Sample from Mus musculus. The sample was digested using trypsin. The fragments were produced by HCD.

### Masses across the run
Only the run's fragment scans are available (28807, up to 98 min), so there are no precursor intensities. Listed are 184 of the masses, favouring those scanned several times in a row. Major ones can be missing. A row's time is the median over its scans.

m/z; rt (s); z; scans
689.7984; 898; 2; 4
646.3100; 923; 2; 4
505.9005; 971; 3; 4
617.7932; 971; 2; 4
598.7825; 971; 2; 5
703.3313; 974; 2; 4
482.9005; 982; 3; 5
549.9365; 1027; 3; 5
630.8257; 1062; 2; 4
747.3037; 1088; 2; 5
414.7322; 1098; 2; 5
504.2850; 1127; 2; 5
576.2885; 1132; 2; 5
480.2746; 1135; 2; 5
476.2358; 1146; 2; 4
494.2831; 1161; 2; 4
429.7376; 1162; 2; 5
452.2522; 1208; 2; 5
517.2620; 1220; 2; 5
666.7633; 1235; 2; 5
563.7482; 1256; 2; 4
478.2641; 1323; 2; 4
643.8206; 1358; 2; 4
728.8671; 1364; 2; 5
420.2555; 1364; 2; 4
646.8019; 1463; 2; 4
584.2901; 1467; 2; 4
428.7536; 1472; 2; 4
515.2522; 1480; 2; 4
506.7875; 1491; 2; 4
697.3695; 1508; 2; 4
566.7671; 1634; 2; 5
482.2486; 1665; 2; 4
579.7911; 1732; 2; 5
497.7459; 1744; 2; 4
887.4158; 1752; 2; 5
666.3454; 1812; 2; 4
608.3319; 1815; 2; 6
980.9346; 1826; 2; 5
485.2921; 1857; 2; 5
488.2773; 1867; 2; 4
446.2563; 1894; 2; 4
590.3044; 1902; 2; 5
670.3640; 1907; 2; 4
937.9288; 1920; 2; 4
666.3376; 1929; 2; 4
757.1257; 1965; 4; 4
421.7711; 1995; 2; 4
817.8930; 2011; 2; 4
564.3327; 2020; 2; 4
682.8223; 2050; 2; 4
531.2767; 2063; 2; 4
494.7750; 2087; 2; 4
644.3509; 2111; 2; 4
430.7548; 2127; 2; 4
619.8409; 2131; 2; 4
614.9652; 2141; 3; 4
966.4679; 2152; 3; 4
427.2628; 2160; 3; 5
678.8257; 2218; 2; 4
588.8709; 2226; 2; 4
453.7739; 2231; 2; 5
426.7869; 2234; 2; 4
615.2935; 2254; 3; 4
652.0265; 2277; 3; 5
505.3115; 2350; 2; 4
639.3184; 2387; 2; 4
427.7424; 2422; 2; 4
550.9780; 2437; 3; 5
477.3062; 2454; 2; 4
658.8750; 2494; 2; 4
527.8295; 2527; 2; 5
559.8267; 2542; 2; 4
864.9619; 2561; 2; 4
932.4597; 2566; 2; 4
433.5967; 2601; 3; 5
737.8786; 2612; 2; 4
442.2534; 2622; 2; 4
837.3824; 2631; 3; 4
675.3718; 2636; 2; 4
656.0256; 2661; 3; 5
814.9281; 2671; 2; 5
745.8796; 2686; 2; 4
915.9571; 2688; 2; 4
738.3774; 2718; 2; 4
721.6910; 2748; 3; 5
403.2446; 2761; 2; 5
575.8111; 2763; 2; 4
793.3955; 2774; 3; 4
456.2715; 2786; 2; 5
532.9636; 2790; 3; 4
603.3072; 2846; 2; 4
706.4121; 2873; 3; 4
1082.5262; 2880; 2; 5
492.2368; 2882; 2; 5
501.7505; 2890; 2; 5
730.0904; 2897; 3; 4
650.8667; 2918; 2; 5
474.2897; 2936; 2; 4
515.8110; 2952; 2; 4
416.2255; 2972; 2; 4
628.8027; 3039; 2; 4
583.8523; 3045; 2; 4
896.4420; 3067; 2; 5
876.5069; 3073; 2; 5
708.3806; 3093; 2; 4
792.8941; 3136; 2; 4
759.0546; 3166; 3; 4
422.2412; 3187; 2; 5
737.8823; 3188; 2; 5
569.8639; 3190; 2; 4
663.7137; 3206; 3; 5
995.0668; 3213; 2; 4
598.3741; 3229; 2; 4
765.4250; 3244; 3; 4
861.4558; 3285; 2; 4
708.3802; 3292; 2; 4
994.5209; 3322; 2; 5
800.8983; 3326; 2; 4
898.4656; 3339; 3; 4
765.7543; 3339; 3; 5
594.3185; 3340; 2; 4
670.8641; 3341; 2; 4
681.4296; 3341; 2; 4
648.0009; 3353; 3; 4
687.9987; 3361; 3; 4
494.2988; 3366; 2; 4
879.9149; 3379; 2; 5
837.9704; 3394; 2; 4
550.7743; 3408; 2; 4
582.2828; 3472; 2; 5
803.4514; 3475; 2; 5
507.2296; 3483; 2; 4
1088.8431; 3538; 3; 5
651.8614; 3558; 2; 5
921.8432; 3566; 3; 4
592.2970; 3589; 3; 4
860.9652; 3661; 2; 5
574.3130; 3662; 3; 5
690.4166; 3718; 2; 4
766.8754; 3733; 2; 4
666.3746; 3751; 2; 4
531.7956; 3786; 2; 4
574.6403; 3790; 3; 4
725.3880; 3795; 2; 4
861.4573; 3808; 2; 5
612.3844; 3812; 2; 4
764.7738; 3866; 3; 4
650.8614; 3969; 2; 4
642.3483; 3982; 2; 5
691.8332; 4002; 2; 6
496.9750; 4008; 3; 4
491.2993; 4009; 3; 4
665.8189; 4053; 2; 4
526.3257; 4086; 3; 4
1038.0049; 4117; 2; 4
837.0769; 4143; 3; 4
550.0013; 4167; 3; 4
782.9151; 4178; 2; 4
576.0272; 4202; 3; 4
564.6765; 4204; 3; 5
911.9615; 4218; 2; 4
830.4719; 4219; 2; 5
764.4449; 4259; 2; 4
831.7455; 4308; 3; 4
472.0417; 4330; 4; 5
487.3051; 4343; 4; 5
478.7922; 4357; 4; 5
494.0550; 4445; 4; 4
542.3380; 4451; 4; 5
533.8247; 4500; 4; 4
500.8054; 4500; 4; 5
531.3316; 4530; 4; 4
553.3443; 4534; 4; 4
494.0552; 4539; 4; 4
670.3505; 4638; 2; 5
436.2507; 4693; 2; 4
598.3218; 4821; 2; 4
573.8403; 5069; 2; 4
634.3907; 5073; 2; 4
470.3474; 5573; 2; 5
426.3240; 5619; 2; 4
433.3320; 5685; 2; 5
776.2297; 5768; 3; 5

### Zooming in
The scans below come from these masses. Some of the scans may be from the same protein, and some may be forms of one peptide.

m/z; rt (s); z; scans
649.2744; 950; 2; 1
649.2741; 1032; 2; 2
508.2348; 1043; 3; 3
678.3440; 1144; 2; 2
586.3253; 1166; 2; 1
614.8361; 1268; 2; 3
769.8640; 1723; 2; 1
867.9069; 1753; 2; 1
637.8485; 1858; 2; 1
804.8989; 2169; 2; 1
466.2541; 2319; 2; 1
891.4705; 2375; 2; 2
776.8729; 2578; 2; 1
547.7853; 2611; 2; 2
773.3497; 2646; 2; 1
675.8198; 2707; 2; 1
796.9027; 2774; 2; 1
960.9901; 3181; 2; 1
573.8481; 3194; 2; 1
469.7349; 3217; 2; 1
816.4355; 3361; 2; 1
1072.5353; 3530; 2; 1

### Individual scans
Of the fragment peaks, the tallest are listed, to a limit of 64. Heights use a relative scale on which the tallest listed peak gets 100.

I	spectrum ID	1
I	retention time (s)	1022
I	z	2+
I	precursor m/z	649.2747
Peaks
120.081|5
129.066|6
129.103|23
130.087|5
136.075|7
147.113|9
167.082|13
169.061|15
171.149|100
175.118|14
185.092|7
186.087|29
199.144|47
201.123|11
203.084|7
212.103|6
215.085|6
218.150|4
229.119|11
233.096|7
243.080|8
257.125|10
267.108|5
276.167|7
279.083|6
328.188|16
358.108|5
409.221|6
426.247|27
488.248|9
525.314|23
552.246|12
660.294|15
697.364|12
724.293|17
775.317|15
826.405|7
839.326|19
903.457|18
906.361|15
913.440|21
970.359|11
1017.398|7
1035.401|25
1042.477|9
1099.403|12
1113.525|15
Peaks accounted for:
a2 171.149
y1 175.118
b2 199.144
y2 276.167
b3 328.188
y4-CH4SO 488.248
y4 552.246
y6-CH4SO 660.294
y6 724.293
y7-CH4SO 775.317
y7 839.326
y8-CH4SO 906.361
y8 970.359
y9-CH4SO 1035.401
y9 1099.403
Sequence: VVEMDGDEM[Oxidation]TR 99%
From: Isocitrate dehydrogenase [NADP], mitochondrial (Idh2, P54071)

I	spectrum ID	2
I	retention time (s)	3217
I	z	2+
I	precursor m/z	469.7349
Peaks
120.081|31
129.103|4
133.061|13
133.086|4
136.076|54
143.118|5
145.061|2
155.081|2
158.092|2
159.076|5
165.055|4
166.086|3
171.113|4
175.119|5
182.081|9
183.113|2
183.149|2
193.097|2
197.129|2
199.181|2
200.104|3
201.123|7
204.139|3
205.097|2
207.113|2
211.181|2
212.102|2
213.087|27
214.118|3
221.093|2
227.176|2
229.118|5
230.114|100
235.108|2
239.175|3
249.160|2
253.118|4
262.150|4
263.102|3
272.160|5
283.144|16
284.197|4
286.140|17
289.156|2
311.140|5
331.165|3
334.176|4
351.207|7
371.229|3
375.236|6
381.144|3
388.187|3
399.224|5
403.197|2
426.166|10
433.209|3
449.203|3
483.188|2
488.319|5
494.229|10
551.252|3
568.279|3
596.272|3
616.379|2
Peaks accounted for:
Imm-F 120.081
y1 133.061
Imm-Y 136.076
internal-LG-CO 143.118
internal-LG 171.113
internal-DL-CO 201.123
y2-H2O 212.102
y2-NH3 213.087
internal-DL 229.118
y2 230.114
internal-FD-CO 235.108
internal-FD 263.102
a2 283.144
internal-LGL 284.197
internal-DLG 286.140
b2 311.140
internal-DLGL 399.224
b3 426.166
internal-FDLG 433.209
a5 568.279
b5 596.272
Sequence: YFDLGLPN 95%
From: Isocitrate dehydrogenase [NADP], mitochondrial (Idh2, P54071)

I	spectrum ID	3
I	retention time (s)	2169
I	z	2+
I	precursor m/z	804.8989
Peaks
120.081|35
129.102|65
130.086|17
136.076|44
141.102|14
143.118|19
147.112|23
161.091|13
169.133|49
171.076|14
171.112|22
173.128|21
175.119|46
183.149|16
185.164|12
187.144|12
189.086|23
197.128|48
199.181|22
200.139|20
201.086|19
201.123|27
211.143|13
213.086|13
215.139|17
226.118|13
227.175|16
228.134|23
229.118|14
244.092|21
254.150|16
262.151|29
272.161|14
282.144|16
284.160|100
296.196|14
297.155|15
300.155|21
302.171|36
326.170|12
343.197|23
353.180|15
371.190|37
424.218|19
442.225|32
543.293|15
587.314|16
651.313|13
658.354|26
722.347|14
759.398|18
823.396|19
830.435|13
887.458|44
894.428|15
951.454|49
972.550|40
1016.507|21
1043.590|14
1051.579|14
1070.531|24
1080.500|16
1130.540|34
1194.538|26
Peaks accounted for:
a2 161.091
b2-H2O 171.076
y1 175.119
b2 189.086
y2 262.151
b3-H2O 284.160
b3 302.171
y5-CH4SO 587.314
y5 651.313
y6-CH4SO 658.354
y6 722.347
y7-CH4SO 759.398
y7 823.396
y8-CH4SO 830.435
y9-CH4SO 887.458
y8 894.428
y9 951.454
y10 1080.500
y11-CH4SO 1130.540
y11 1194.538
Sequence: TSILNEGATAM[Oxidation]LESR 99%
From: Meprin A subunit beta (Mep1b, Q61847)

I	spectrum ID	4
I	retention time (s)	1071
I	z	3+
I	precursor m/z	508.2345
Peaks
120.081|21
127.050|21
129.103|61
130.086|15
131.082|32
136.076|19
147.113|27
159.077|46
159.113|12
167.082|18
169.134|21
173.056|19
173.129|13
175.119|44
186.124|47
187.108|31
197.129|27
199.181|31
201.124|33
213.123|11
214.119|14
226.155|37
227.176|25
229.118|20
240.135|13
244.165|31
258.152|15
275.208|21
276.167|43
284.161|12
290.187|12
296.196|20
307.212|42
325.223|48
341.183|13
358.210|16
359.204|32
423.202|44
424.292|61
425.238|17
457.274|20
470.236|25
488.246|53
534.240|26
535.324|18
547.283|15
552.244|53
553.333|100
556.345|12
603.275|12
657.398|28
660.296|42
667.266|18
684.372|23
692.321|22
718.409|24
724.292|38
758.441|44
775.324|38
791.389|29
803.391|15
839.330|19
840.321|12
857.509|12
Relative to scan 1, this peptide measures about 225.15 Da heavier. Recurring here: scan 1's y1, y2, y4 and y6. Shifted by that mass: scan 1's b2 to 424.292 (b4 here), b3 to 553.333 (b5 here).
Peaks accounted for:
y1 175.119
b2 226.155
y2 276.167
internal-PVV 296.196
b3-H2O 307.212
b3 325.223
y3-CH4SO 359.204
y3 423.202
b4 424.292
internal-PVVE 425.238
y4-CH4SO 488.246
b5-H2O 535.324
y4 552.244
b5 553.333
y5-CH4SO 603.275
y6-CH4SO 660.296
y5 667.266
b6 684.372
y6 724.292
y7-CH4SO 775.324
Sequence: KPVVEMDGDEM[Oxidation]TR 99%
From: Isocitrate dehydrogenase [NADP], mitochondrial (Idh2, P54071)

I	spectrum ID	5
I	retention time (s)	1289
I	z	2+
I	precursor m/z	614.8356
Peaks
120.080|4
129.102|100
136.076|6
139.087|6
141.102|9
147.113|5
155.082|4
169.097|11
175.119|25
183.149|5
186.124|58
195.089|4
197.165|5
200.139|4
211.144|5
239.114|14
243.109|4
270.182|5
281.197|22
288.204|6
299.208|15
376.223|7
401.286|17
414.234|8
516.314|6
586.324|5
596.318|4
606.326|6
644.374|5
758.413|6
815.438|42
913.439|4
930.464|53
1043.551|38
Peaks accounted for:
b2-NH3 169.097
y1 175.119
b2 186.124
internal-NQ 243.109
b3-H2O 281.197
y2 288.204
b3 299.208
y3 401.286
b4 414.234
y4 516.314
y10++ 586.324
precursor-NH3++ 606.326
y5 644.374
y6 758.413
y7 815.438
y8-NH3 913.439
y8 930.464
y9 1043.551
Sequence: GKLDGNQDLIR 99%
From: Isocitrate dehydrogenase [NADP], mitochondrial (Idh2, P54071)

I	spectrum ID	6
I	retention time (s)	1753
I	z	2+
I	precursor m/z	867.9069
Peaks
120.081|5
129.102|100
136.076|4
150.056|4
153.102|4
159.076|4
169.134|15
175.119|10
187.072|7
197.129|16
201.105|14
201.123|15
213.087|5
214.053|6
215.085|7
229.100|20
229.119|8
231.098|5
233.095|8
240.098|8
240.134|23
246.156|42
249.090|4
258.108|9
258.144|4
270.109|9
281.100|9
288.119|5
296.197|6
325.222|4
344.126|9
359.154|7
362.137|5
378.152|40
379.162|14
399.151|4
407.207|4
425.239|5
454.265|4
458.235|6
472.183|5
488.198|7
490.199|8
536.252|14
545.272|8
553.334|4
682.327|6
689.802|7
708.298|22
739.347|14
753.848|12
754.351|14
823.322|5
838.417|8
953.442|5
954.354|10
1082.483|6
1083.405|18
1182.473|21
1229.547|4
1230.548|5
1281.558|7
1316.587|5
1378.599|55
Peaks accounted for:
y1 175.119
a2 201.123
b2 229.119
internal-PVV 296.197
internal-KPV 325.222
internal-EMT-H2O 344.126
internal-EMT 362.137
y3 407.207
internal-PVVE 425.239
b4 454.265
y4 536.252
b5 553.334
y12++ 689.802
y6 708.298
y13++ 753.848
y13++ iso1 754.351
y7 823.322
y8 954.354
y9 1083.405
y10 1182.473
y11 1281.558
y12 1378.599
Sequence: VEKPVVEMDGDEMTR 99%
From: Isocitrate dehydrogenase [NADP], mitochondrial (Idh2, P54071)

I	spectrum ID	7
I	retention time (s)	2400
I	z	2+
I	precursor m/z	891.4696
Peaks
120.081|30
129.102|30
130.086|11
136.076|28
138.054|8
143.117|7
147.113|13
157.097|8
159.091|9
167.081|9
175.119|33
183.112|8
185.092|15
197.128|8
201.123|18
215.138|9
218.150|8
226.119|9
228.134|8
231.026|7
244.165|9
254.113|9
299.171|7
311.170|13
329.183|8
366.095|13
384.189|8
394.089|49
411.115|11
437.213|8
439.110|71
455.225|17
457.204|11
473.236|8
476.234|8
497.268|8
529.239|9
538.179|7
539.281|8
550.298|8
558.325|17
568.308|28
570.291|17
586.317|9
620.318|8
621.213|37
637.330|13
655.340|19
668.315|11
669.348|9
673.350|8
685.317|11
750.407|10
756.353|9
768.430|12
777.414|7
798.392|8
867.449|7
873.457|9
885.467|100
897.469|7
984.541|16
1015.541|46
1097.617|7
Peaks accounted for:
y1-H2O 129.102
y1-NH3 130.086
y1 147.113
a2 201.123
y2 218.150
internal-GQL 299.171
internal-VPGG 311.170
y3-H2O 329.183
internal-PSSGQ 457.204
y4 476.234
internal-PGGVVE 539.281
internal-PSSGQL 570.291
b7 685.317
y16++ 777.414
b8 798.392
y9-H2O 867.449
y9 885.467
b9 897.469
y10 984.541
y11 1097.617
Sequence: LDPSSGQLVPGGVVEEAK 90%
From: 2-iminobutanoate/2-iminopropanoate deaminase (Rida, P52760)

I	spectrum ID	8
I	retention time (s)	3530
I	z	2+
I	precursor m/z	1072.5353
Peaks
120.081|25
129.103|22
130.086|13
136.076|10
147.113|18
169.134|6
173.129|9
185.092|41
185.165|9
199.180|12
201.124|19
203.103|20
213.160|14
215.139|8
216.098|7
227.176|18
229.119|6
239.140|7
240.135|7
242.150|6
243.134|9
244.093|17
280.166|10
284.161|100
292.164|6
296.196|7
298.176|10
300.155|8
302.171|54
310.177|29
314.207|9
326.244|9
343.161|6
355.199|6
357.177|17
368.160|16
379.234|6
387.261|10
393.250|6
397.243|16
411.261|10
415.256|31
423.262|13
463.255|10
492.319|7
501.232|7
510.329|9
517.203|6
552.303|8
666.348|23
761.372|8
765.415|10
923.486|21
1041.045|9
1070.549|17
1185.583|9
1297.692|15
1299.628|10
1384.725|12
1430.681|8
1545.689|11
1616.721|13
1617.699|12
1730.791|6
Peaks accounted for:
Imm-F 120.081
y1-H2O 129.103
y1-NH3 130.086
Imm-Y 136.076
y1 147.113
internal-TV-CO 173.129
b2-H2O 185.092
internal-VL-CO 185.165
internal-LL-CO 199.180
internal-TV 201.124
b2 203.103
internal-VL 213.160
internal-EI-CO 215.139
internal-NE-CO 216.098
internal-LL 227.176
internal-EI 243.134
internal-NE 244.093
b3-H2O 284.161
y2-H2O 292.164
internal-TVL-H2O 296.196
internal-LAD 300.155
b3 302.171
y2 310.177
internal-TVL 314.207
internal-VLL 326.244
internal-VNE 343.161
internal-NEI 357.177
a4 387.261
b4-H2O 397.243
b4 415.256
y3 423.262
b5-H2O 510.329
y4 552.303
y5 666.348
y6 765.415
y8 923.486
y9 1070.549
y10 1185.583
y11 1299.628
y13 1545.689
y14 1616.721
Sequence: TTVLLADMNDFGTVNEIYK 99%
From: 2-iminobutanoate/2-iminopropanoate deaminase (Rida, P52760)

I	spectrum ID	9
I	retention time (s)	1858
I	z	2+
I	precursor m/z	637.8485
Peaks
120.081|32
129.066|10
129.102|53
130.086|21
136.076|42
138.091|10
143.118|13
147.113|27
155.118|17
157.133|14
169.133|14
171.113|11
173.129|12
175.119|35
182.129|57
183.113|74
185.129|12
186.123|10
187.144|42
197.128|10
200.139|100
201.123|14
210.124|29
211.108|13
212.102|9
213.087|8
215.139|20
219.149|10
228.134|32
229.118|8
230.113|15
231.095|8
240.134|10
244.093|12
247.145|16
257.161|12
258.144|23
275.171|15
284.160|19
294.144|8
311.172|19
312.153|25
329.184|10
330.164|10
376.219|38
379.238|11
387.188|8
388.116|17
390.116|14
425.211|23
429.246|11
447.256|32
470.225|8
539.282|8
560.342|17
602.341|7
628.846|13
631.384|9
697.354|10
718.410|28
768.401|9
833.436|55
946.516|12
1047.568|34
Peaks accounted for:
y1-H2O 129.102
y1-NH3 130.086
y1 147.113
internal-AL-CO 157.133
internal-VT-CO 173.129
internal-VT-H2O 183.113
internal-AL 185.129
internal-TI-CO 187.144
internal-TI-H2O 197.128
a2 200.139
internal-VT 201.123
b2-H2O 210.124
b2-NH3 211.108
internal-TQ-H2O 212.102
internal-TI 215.139
b2 228.134
internal-ID 229.118
internal-TQ 230.113
y2-H2O 257.161
y2-NH3 258.144
y2 275.171
b3-H2O 311.172
b3-NH3 312.153
b3 329.184
internal-TID 330.164
y3 376.219
internal-IDSA 387.188
y4-H2O 429.246
y4 447.256
b5-H2O 539.282
y5 560.342
precursor-H2O++ 628.846
y6 631.384
b7-H2O 697.354
y7 718.410
y8 833.436
y9 946.516
y10 1047.568
Sequence: QVTIDSALATQK 99%
From: Isocitrate dehydrogenase [NADP], mitochondrial (Idh2, P54071)

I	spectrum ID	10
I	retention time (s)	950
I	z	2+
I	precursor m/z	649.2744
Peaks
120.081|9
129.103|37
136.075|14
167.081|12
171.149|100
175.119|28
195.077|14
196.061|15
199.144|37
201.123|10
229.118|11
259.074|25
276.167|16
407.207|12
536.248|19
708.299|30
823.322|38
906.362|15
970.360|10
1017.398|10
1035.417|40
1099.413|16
Same precursor as scan 1. A modification may sit on another residue here, which would move the fragments between the two sites. The peaks in common include scan 1's b2, y1, y2 and y8.
Peaks accounted for:
a2 171.149
y1 175.119
b2 199.144
internal-VE-CO 201.123
internal-VE 229.118
y2 276.167
y3 407.207
y4 536.248
y6 708.299
y7 823.322
y8-CH4SO 906.362
y8 970.360
Sequence: VVEM[Oxidation]DGDEMTR 99%
From: Isocitrate dehydrogenase [NADP], mitochondrial (Idh2, P54071)

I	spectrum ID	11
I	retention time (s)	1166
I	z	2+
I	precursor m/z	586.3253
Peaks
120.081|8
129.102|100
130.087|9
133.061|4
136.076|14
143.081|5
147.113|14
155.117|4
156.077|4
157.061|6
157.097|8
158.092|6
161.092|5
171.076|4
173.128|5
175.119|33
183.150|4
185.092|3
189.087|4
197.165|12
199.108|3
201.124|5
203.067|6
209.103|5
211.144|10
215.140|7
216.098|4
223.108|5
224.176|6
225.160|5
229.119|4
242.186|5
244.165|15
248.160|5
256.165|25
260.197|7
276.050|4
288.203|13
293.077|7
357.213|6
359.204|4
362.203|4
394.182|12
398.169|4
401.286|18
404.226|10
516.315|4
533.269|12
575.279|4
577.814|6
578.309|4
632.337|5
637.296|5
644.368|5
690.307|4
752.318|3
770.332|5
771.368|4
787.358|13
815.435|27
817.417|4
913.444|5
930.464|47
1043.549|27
Compared with scan 5, the neutral mass is about 57.02 Da lighter. Shared peaks include that scan's y1, y2, y3, y4, y5, y7, y8 and y9. Moved by the same mass: that scan's b3 to 242.186 (b2 here), b4 to 357.213 (b3 here).
Peaks accounted for:
y1-NH3 158.092
y1 175.119
b2-H2O 224.176
b2-NH3 225.160
b2 242.186
y2 288.203
b3 357.213
y3 401.286
y4 516.315
precursor-NH3++ 577.814
y5 644.368
b7 771.368
y7 815.435
y8-NH3 913.444
y8 930.464
y9 1043.549
Sequence: KLDGNQDLIR 99%
From: Isocitrate dehydrogenase [NADP], mitochondrial (Idh2, P54071)

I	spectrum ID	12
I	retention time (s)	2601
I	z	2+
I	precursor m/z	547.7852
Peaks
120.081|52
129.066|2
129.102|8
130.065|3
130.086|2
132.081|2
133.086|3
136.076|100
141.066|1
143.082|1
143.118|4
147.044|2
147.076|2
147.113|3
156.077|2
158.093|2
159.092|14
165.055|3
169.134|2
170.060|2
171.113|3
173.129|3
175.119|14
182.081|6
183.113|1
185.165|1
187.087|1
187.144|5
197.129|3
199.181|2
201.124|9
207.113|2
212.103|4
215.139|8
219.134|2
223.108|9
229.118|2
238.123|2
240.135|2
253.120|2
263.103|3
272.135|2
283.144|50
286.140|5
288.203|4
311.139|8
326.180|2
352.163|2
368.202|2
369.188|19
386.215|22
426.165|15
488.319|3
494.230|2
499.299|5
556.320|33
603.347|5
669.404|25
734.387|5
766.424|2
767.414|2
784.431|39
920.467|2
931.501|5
Against scan 2, this peptide measures about 156.10 Da heavier. Recurring here: that scan's b2 and b3. Shifted by that mass: that scan's y2 to 386.215 (y3 here).
Peaks accounted for:
Imm-F 120.081
Imm-Y 136.076
internal-LG-CO 143.118
y1-NH3 158.093
internal-LG 171.113
y1 175.119
internal-DL-CO 201.124
internal-PN 212.103
internal-DL 229.118
internal-FD 263.103
y2-NH3 272.135
a2 283.144
internal-DLG 286.140
b2 311.139
y3-H2O 368.202
y3-NH3 369.188
y3 386.215
b3 426.165
y4 499.299
y5 556.320
y6 669.404
y7-H2O 766.424
y7 784.431
y8 931.501
Sequence: YFDLGLPNR 99%
From: Isocitrate dehydrogenase [NADP], mitochondrial (Idh2, P54071)

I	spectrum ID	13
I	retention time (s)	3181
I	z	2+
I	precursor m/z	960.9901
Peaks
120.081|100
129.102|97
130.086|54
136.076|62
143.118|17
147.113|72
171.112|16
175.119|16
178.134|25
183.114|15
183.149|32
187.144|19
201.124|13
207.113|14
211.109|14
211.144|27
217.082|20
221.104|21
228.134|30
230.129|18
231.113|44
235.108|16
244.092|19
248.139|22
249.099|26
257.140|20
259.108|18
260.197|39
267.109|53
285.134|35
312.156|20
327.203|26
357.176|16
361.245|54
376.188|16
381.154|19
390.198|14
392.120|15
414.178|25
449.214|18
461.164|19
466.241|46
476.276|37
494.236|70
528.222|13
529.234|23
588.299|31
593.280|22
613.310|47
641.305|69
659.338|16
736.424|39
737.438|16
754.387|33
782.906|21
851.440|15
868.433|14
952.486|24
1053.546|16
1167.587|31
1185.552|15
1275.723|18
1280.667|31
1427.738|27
Peaks accounted for:
Imm-F 120.081
y1-H2O 129.102
y1-NH3 130.086
y1 147.113
b2-NH3 211.109
internal-TD 217.082
b2 228.134
internal-NE 244.092
internal-EH-H2O 249.099
internal-HF-CO 257.140
y2 260.197
internal-EH 267.109
internal-HF 285.134
b3 357.176
y3 361.245
internal-DFL 376.188
internal-NEH 381.154
internal-EHF 414.178
a4 466.241
y4 476.276
b4 494.236
internal-NEHF 528.222
b10++ 593.280
a5 613.310
b5 641.305
y6 736.424
b6 754.387
y13++ 782.906
b7 868.433
y9 1053.546
y10 1167.587
b10 1185.552
y11 1280.667
y12 1427.738
Sequence: LNEHFLNTTDFLDTIK 99%
From: Isocitrate dehydrogenase [NADP], mitochondrial (Idh2, P54071)

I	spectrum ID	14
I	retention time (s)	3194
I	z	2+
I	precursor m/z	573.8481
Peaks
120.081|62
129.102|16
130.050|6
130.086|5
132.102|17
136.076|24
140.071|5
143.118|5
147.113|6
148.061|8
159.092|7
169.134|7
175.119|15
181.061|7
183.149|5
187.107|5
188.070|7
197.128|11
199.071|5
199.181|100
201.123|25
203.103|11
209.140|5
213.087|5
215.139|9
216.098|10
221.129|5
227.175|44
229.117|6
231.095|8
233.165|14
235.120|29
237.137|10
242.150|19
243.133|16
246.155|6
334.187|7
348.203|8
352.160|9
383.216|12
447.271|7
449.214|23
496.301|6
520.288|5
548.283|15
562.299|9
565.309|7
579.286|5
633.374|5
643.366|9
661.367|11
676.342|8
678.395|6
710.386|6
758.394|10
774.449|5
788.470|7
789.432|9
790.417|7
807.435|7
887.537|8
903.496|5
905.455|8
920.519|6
Peaks accounted for:
y1 132.102
a2 199.181
b2 227.175
y2-H2O 242.150
y2-NH3 243.133
internal-PHV 334.187
internal-LPH 348.203
internal-HVD 352.160
internal-LPHV 447.271
internal-PHVD 449.214
internal-PHVDV 548.283
internal-PHVDVQ 676.342
y6 710.386
b7 788.470
y7-H2O 789.432
y7-NH3 790.417
y7 807.435
b8 887.537
y8-NH3 903.496
y8 920.519
Sequence: LILPHVDVQL 99%
From: Isocitrate dehydrogenase [NADP], mitochondrial (Idh2, P54071)

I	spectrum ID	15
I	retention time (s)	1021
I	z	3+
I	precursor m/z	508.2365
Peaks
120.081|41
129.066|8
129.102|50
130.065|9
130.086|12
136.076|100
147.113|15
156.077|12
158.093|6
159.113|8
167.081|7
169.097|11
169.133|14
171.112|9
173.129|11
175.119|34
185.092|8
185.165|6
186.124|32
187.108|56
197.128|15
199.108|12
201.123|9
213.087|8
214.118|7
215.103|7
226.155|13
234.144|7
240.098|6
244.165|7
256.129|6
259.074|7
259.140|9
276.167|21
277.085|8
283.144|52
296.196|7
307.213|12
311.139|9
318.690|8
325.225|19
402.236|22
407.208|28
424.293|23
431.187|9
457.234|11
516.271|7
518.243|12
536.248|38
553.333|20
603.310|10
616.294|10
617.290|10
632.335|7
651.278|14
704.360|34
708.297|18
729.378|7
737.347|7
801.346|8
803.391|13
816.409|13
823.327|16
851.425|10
The same precursor as scan 4. A modification may sit on another residue here, which would move the fragments between the two sites. The peaks in common include scan 4's b2, b3, b4, b5, y1 and y2.
Peaks accounted for:
y1-NH3 158.093
y1 175.119
b2 226.155
y2-NH3 259.140
y2 276.167
internal-PVV 296.196
b3-H2O 307.213
b3 325.225
y3 407.208
b4 424.293
y4-H2O 518.243
y4 536.248
b5 553.333
y5 651.278
y6 708.297
y7 823.327
Sequence: KPVVEM[Oxidation]DGDEMTR 99%
From: Isocitrate dehydrogenase [NADP], mitochondrial (Idh2, P54071)

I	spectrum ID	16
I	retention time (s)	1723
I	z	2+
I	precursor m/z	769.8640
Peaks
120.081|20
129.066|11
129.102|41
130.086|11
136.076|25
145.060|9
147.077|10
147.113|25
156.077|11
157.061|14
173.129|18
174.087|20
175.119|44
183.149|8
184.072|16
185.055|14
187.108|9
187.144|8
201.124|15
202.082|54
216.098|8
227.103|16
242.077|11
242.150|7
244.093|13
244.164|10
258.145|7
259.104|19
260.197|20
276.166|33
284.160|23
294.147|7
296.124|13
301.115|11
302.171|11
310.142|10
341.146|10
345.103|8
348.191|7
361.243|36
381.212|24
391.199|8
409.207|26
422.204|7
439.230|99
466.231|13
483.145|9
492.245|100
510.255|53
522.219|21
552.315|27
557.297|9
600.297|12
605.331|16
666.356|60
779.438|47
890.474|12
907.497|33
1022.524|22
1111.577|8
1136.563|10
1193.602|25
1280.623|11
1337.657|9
Peaks accounted for:
Imm-Y 136.076
internal-SG 145.060
a2 174.087
y1 175.119
b2-H2O 184.072
b2-NH3 185.055
b2 202.082
internal-DQ-CO 216.098
b3-NH3 242.077
internal-QL 242.150
internal-DQ 244.093
b3 259.104
y2 276.166
internal-NIY 391.199
y3-NH3 422.204
y3 439.230
internal-NIYT 492.245
y4 552.315
y5 666.356
y6 779.438
y7-NH3 890.474
y7 907.497
y8 1022.524
y9 1136.563
y11 1280.623
Sequence: NSGSGNDQLNIYTR 99%
From: Meprin A subunit beta (Mep1b, Q61847)

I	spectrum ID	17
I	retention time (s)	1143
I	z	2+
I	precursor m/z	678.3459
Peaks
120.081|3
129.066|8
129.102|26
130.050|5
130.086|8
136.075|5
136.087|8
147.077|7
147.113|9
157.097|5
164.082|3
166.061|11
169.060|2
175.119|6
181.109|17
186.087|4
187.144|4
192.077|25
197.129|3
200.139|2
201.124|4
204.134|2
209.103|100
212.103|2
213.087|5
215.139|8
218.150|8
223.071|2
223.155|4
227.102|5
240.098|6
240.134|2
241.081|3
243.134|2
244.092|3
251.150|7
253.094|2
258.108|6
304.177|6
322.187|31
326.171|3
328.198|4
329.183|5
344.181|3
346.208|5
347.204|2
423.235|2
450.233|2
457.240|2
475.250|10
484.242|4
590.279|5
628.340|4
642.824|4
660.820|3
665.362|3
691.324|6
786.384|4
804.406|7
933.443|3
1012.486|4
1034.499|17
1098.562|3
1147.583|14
Peaks accounted for:
y1-H2O 129.102
y1-NH3 130.086
y1 147.113
a2 181.109
internal-LT-CO 187.144
internal-LT-H2O 197.129
y2-H2O 200.139
y2-NH3 201.124
b2 209.103
internal-LT 215.139
y2 218.150
internal-HL-CO 223.155
internal-EQ-H2O 240.098
internal-EL 243.134
internal-HL 251.150
internal-EQ 258.108
b3-H2O 304.177
b3 322.187
internal-LTE-H2O 326.171
y3-H2O 328.198
y3-NH3 329.183
internal-LTE 344.181
y3 346.208
b4 423.235
y4-H2O 457.240
y4 475.250
y5 590.279
y11++ 642.824
b6 665.362
y6 691.324
y7 804.406
y8 933.443
y9 1034.499
y10 1147.583
Sequence: AHLTELTDEQAK 99%
From: Putative adenosylhomocysteinase 3 (Ahcyl2, Q68FL4)

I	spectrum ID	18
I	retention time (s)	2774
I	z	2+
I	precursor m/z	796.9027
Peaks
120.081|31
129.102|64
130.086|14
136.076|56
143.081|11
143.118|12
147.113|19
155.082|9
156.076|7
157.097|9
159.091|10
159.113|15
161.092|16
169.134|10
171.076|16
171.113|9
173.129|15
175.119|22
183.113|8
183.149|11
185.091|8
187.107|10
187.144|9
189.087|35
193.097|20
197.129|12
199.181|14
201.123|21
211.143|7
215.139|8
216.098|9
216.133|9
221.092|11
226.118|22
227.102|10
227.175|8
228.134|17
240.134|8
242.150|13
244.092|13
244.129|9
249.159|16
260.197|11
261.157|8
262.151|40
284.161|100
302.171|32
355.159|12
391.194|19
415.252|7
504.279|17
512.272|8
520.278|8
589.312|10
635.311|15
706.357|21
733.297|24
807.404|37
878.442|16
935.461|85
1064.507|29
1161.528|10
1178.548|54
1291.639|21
Relative to scan 3, the neutral mass is about 15.99 Da lighter. The peaks in common include scan 3's b2, b3, y1 and y2. Moved by the same mass: scan 3's y6 to 706.357, y7 to 807.404, y8 to 878.442, y9 to 935.461, y10 to 1064.507.
Peaks accounted for:
a2 161.092
b2-H2O 171.076
internal-SI-CO 173.129
y1 175.119
internal-SI-H2O 183.113
b2 189.087
internal-IL-CO 199.181
internal-SI 201.123
internal-NE-CO 216.098
internal-ATA-H2O 226.118
internal-IL 227.175
internal-LN 228.134
internal-NE 244.092
internal-ATA 244.129
y2 262.151
b3-H2O 284.161
b3 302.171
y3 391.194
b4 415.252
y4 504.279
b5-NH3 512.272
y6 706.357
y7 807.404
y8 878.442
y9 935.461
y10 1064.507
y11-NH3 1161.528
y11 1178.548
y12 1291.639
Sequence: TSILNEGATAMLESR 99%
From: Meprin A subunit beta (Mep1b, Q61847)

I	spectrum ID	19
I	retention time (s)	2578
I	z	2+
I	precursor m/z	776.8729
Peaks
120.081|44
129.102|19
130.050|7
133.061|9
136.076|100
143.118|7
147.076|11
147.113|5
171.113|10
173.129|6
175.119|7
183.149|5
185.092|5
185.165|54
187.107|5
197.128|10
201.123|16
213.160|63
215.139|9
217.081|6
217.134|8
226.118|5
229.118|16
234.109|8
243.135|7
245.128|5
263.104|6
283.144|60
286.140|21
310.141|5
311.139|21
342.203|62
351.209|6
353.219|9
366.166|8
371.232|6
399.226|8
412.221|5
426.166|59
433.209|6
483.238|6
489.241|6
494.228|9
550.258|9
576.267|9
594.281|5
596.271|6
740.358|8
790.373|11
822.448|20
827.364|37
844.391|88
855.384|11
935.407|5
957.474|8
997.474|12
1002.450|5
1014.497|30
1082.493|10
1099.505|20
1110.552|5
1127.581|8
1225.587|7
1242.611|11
Relative to scan 12, the neutral mass is about 458.18 Da heavier. Recurring here: that scan's b2 and b3. Shifted by that mass: that scan's y3 to 844.391 (y7 here), y4 to 957.474 (y8 here), y5 to 1014.497 (y9 here), y6 to 1127.581 (y10 here), y7 to 1242.611 (y11 here).
Peaks accounted for:
Imm-F 120.081
y1 133.061
Imm-Y 136.076
internal-LG-CO 143.118
internal-LG 171.113
internal-DL-CO 201.123
y2-NH3 217.081
internal-DL 229.118
y2 234.109
internal-FD 263.104
a2 283.144
internal-DLG 286.140
b2 311.139
internal-DLGL 399.226
b3 426.166
internal-FDLG 433.209
b5 596.271
y7-NH3 827.364
y7 844.391
y8 957.474
y9-NH3 997.474
y9 1014.497
y10-NH3 1110.552
y10 1127.581
y11-NH3 1225.587
y11 1242.611
Sequence: YFDLGLPNRDQTN 99%
From: Isocitrate dehydrogenase [NADP], mitochondrial (Idh2, P54071)

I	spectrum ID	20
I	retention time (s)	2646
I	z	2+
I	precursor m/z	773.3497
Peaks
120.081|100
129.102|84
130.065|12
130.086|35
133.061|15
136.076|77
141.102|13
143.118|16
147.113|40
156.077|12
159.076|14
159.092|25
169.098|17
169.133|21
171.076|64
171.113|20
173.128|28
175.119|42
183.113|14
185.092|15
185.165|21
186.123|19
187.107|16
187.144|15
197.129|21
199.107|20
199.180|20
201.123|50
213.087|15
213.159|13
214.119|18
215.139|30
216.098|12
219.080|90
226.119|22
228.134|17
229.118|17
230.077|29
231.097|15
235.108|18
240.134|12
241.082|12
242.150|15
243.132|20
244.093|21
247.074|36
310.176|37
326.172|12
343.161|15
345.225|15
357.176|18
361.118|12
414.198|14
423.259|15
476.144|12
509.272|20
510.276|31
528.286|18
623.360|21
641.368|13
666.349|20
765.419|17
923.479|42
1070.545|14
Against scan 8, this peptide measures about 598.37 Da lighter. Recurring here: scan 8's y1, y2, y3, y5, y6, y8 and y9.
Peaks accounted for:
Imm-F 120.081
y1-H2O 129.102
y1-NH3 130.086
Imm-Y 136.076
y1 147.113
a2 219.080
b2 247.074
y2 310.176
internal-VNE 343.161
internal-NEI 357.176
b3 361.118
y3 423.259
b4 476.144
y5 666.349
y6 765.419
y8 923.479
y9 1070.545
Sequence: DMNDFGTVNEIYK 99%
From: 2-iminobutanoate/2-iminopropanoate deaminase (Rida, P52760)

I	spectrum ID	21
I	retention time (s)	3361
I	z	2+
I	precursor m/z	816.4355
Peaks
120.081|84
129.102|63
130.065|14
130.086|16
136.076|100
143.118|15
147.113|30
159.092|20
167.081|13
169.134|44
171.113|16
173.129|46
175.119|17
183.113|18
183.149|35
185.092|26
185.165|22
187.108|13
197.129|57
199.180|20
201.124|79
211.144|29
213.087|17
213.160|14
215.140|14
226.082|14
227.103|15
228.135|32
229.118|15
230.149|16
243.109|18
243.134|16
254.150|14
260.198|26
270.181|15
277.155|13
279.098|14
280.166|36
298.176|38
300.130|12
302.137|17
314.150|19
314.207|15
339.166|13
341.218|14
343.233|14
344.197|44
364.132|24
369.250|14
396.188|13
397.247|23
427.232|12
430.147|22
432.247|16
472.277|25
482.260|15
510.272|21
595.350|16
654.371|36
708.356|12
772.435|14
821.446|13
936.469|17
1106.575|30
Peaks accounted for:
Imm-F 120.081
y1-H2O 129.102
y1-NH3 130.086
y1 147.113
b2 228.135
y2 260.198
b3-NH3 339.166
b4-NH3 396.188
y4 432.247
y6 708.356
y7 821.446
y8 936.469
y10 1106.575
Sequence: INQGLGLDLFEGDIK 99%
From: Meprin A subunit beta (Mep1b, Q61847)

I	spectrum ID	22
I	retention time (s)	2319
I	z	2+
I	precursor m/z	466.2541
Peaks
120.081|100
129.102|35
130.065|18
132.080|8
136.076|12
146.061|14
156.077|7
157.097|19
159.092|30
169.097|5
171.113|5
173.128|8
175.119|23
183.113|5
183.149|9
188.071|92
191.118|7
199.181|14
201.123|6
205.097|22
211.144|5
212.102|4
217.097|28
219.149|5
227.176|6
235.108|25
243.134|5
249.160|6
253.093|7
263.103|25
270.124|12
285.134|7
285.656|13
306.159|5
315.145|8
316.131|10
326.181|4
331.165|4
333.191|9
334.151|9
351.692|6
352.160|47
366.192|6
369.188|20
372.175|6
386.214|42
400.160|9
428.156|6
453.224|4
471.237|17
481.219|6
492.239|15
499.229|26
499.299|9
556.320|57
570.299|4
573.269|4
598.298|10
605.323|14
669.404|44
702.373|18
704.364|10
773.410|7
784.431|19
Relative to scan 12, the neutral mass is about 163.06 Da lighter. Recurring here: that scan's y1, y3, y4, y5, y6 and y7. Shifted by that mass: that scan's b3 to 263.103 (b2 here).
Peaks accounted for:
Imm-F 120.081
y1 175.119
a2 235.108
b2 263.103
y3-NH3 369.188
y3 386.214
y4 499.299
y5 556.320
y6 669.404
y7 784.431
Sequence: FDLGLPNR 99%
From: Isocitrate dehydrogenase [NADP], mitochondrial (Idh2, P54071)

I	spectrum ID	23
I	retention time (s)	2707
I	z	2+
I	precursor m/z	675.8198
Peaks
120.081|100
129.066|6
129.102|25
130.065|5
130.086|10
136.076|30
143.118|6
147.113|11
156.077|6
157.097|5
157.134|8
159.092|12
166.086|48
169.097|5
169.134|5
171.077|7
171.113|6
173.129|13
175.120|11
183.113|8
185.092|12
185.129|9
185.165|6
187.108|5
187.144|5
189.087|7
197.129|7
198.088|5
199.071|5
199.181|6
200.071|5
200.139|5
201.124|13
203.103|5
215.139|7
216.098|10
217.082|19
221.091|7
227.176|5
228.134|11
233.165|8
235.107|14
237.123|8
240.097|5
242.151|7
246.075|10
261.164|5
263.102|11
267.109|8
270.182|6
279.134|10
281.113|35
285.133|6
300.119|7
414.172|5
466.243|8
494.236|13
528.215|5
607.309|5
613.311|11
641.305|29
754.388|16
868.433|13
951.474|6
Against scan 13, the neutral mass is about 570.34 Da lighter. The peaks in common include scan 13's b2, b4, b5, b6 and b7. Shifted by that mass: scan 13's y6 to 166.086 (y1 here).
Peaks accounted for:
Imm-F 120.081
y1 166.086
a2 200.139
b2 228.134
y2-H2O 263.102
y2 281.113
a4 466.243
b4 494.236
a5 613.311
b5 641.305
b6 754.388
b7 868.433
b8-H2O 951.474
Sequence: LNEHFLNTTDF 99%
From: Isocitrate dehydrogenase [NADP], mitochondrial (Idh2, P54071)

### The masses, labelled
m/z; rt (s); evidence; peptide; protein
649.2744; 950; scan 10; VVEM[Oxidation]DGDEMTR; Idh2
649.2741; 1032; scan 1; VVEMDGDEM[Oxidation]TR; Idh2
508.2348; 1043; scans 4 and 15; KPVVEMDGDEM[Oxidation]TR; Idh2
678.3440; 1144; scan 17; AHLTELTDEQAK; Ahcyl2
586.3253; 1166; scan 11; KLDGNQDLIR; Idh2
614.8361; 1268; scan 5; GKLDGNQDLIR; Idh2
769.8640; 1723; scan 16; NSGSGNDQLNIYTR; Mep1b
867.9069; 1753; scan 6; VEKPVVEMDGDEMTR; Idh2
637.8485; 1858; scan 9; QVTIDSALATQK; Idh2
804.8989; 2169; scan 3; TSILNEGATAM[Oxidation]LESR; Mep1b
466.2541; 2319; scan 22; FDLGLPNR; Idh2
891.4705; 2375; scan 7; LDPSSGQLVPGGVVEEAK; Rida
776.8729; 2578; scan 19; YFDLGLPNRDQTN; Idh2
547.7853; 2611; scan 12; YFDLGLPNR; Idh2
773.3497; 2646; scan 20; DMNDFGTVNEIYK; Rida
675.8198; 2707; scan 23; LNEHFLNTTDF; Idh2
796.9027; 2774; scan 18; TSILNEGATAMLESR; Mep1b
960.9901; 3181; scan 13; LNEHFLNTTDFLDTIK; Idh2
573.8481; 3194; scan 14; LILPHVDVQL; Idh2
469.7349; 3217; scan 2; YFDLGLPN; Idh2
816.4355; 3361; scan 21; INQGLGLDLFEGDIK; Mep1b
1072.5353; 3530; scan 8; TTVLLADMNDFGTVNEIYK; Rida

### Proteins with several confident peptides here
- Scans 1, 2, 4, 5, 6, 9, 10, 11, 12, 13, 14, 15, 19, 22 and 23: 13 peptides of Isocitrate dehydrogenase [NADP], mitochondrial (Idh2, P54071). These scans cover residues 46-60, 70-79, 81-93, 95-106, 383-393 and 427-442 of its 452 residues.
- Scans 3, 16, 18 and 21: 3 peptides of Meprin A subunit beta (Mep1b, Q61847). These scans cover residues 42-56, 317-331 and 348-361 of its 704 residues.
- Scans 7, 8 and 20: 3 peptides of 2-iminobutanoate/2-iminopropanoate deaminase (Rida, P52760). These scans cover residues 39-56 and 79-97 of its 135 residues.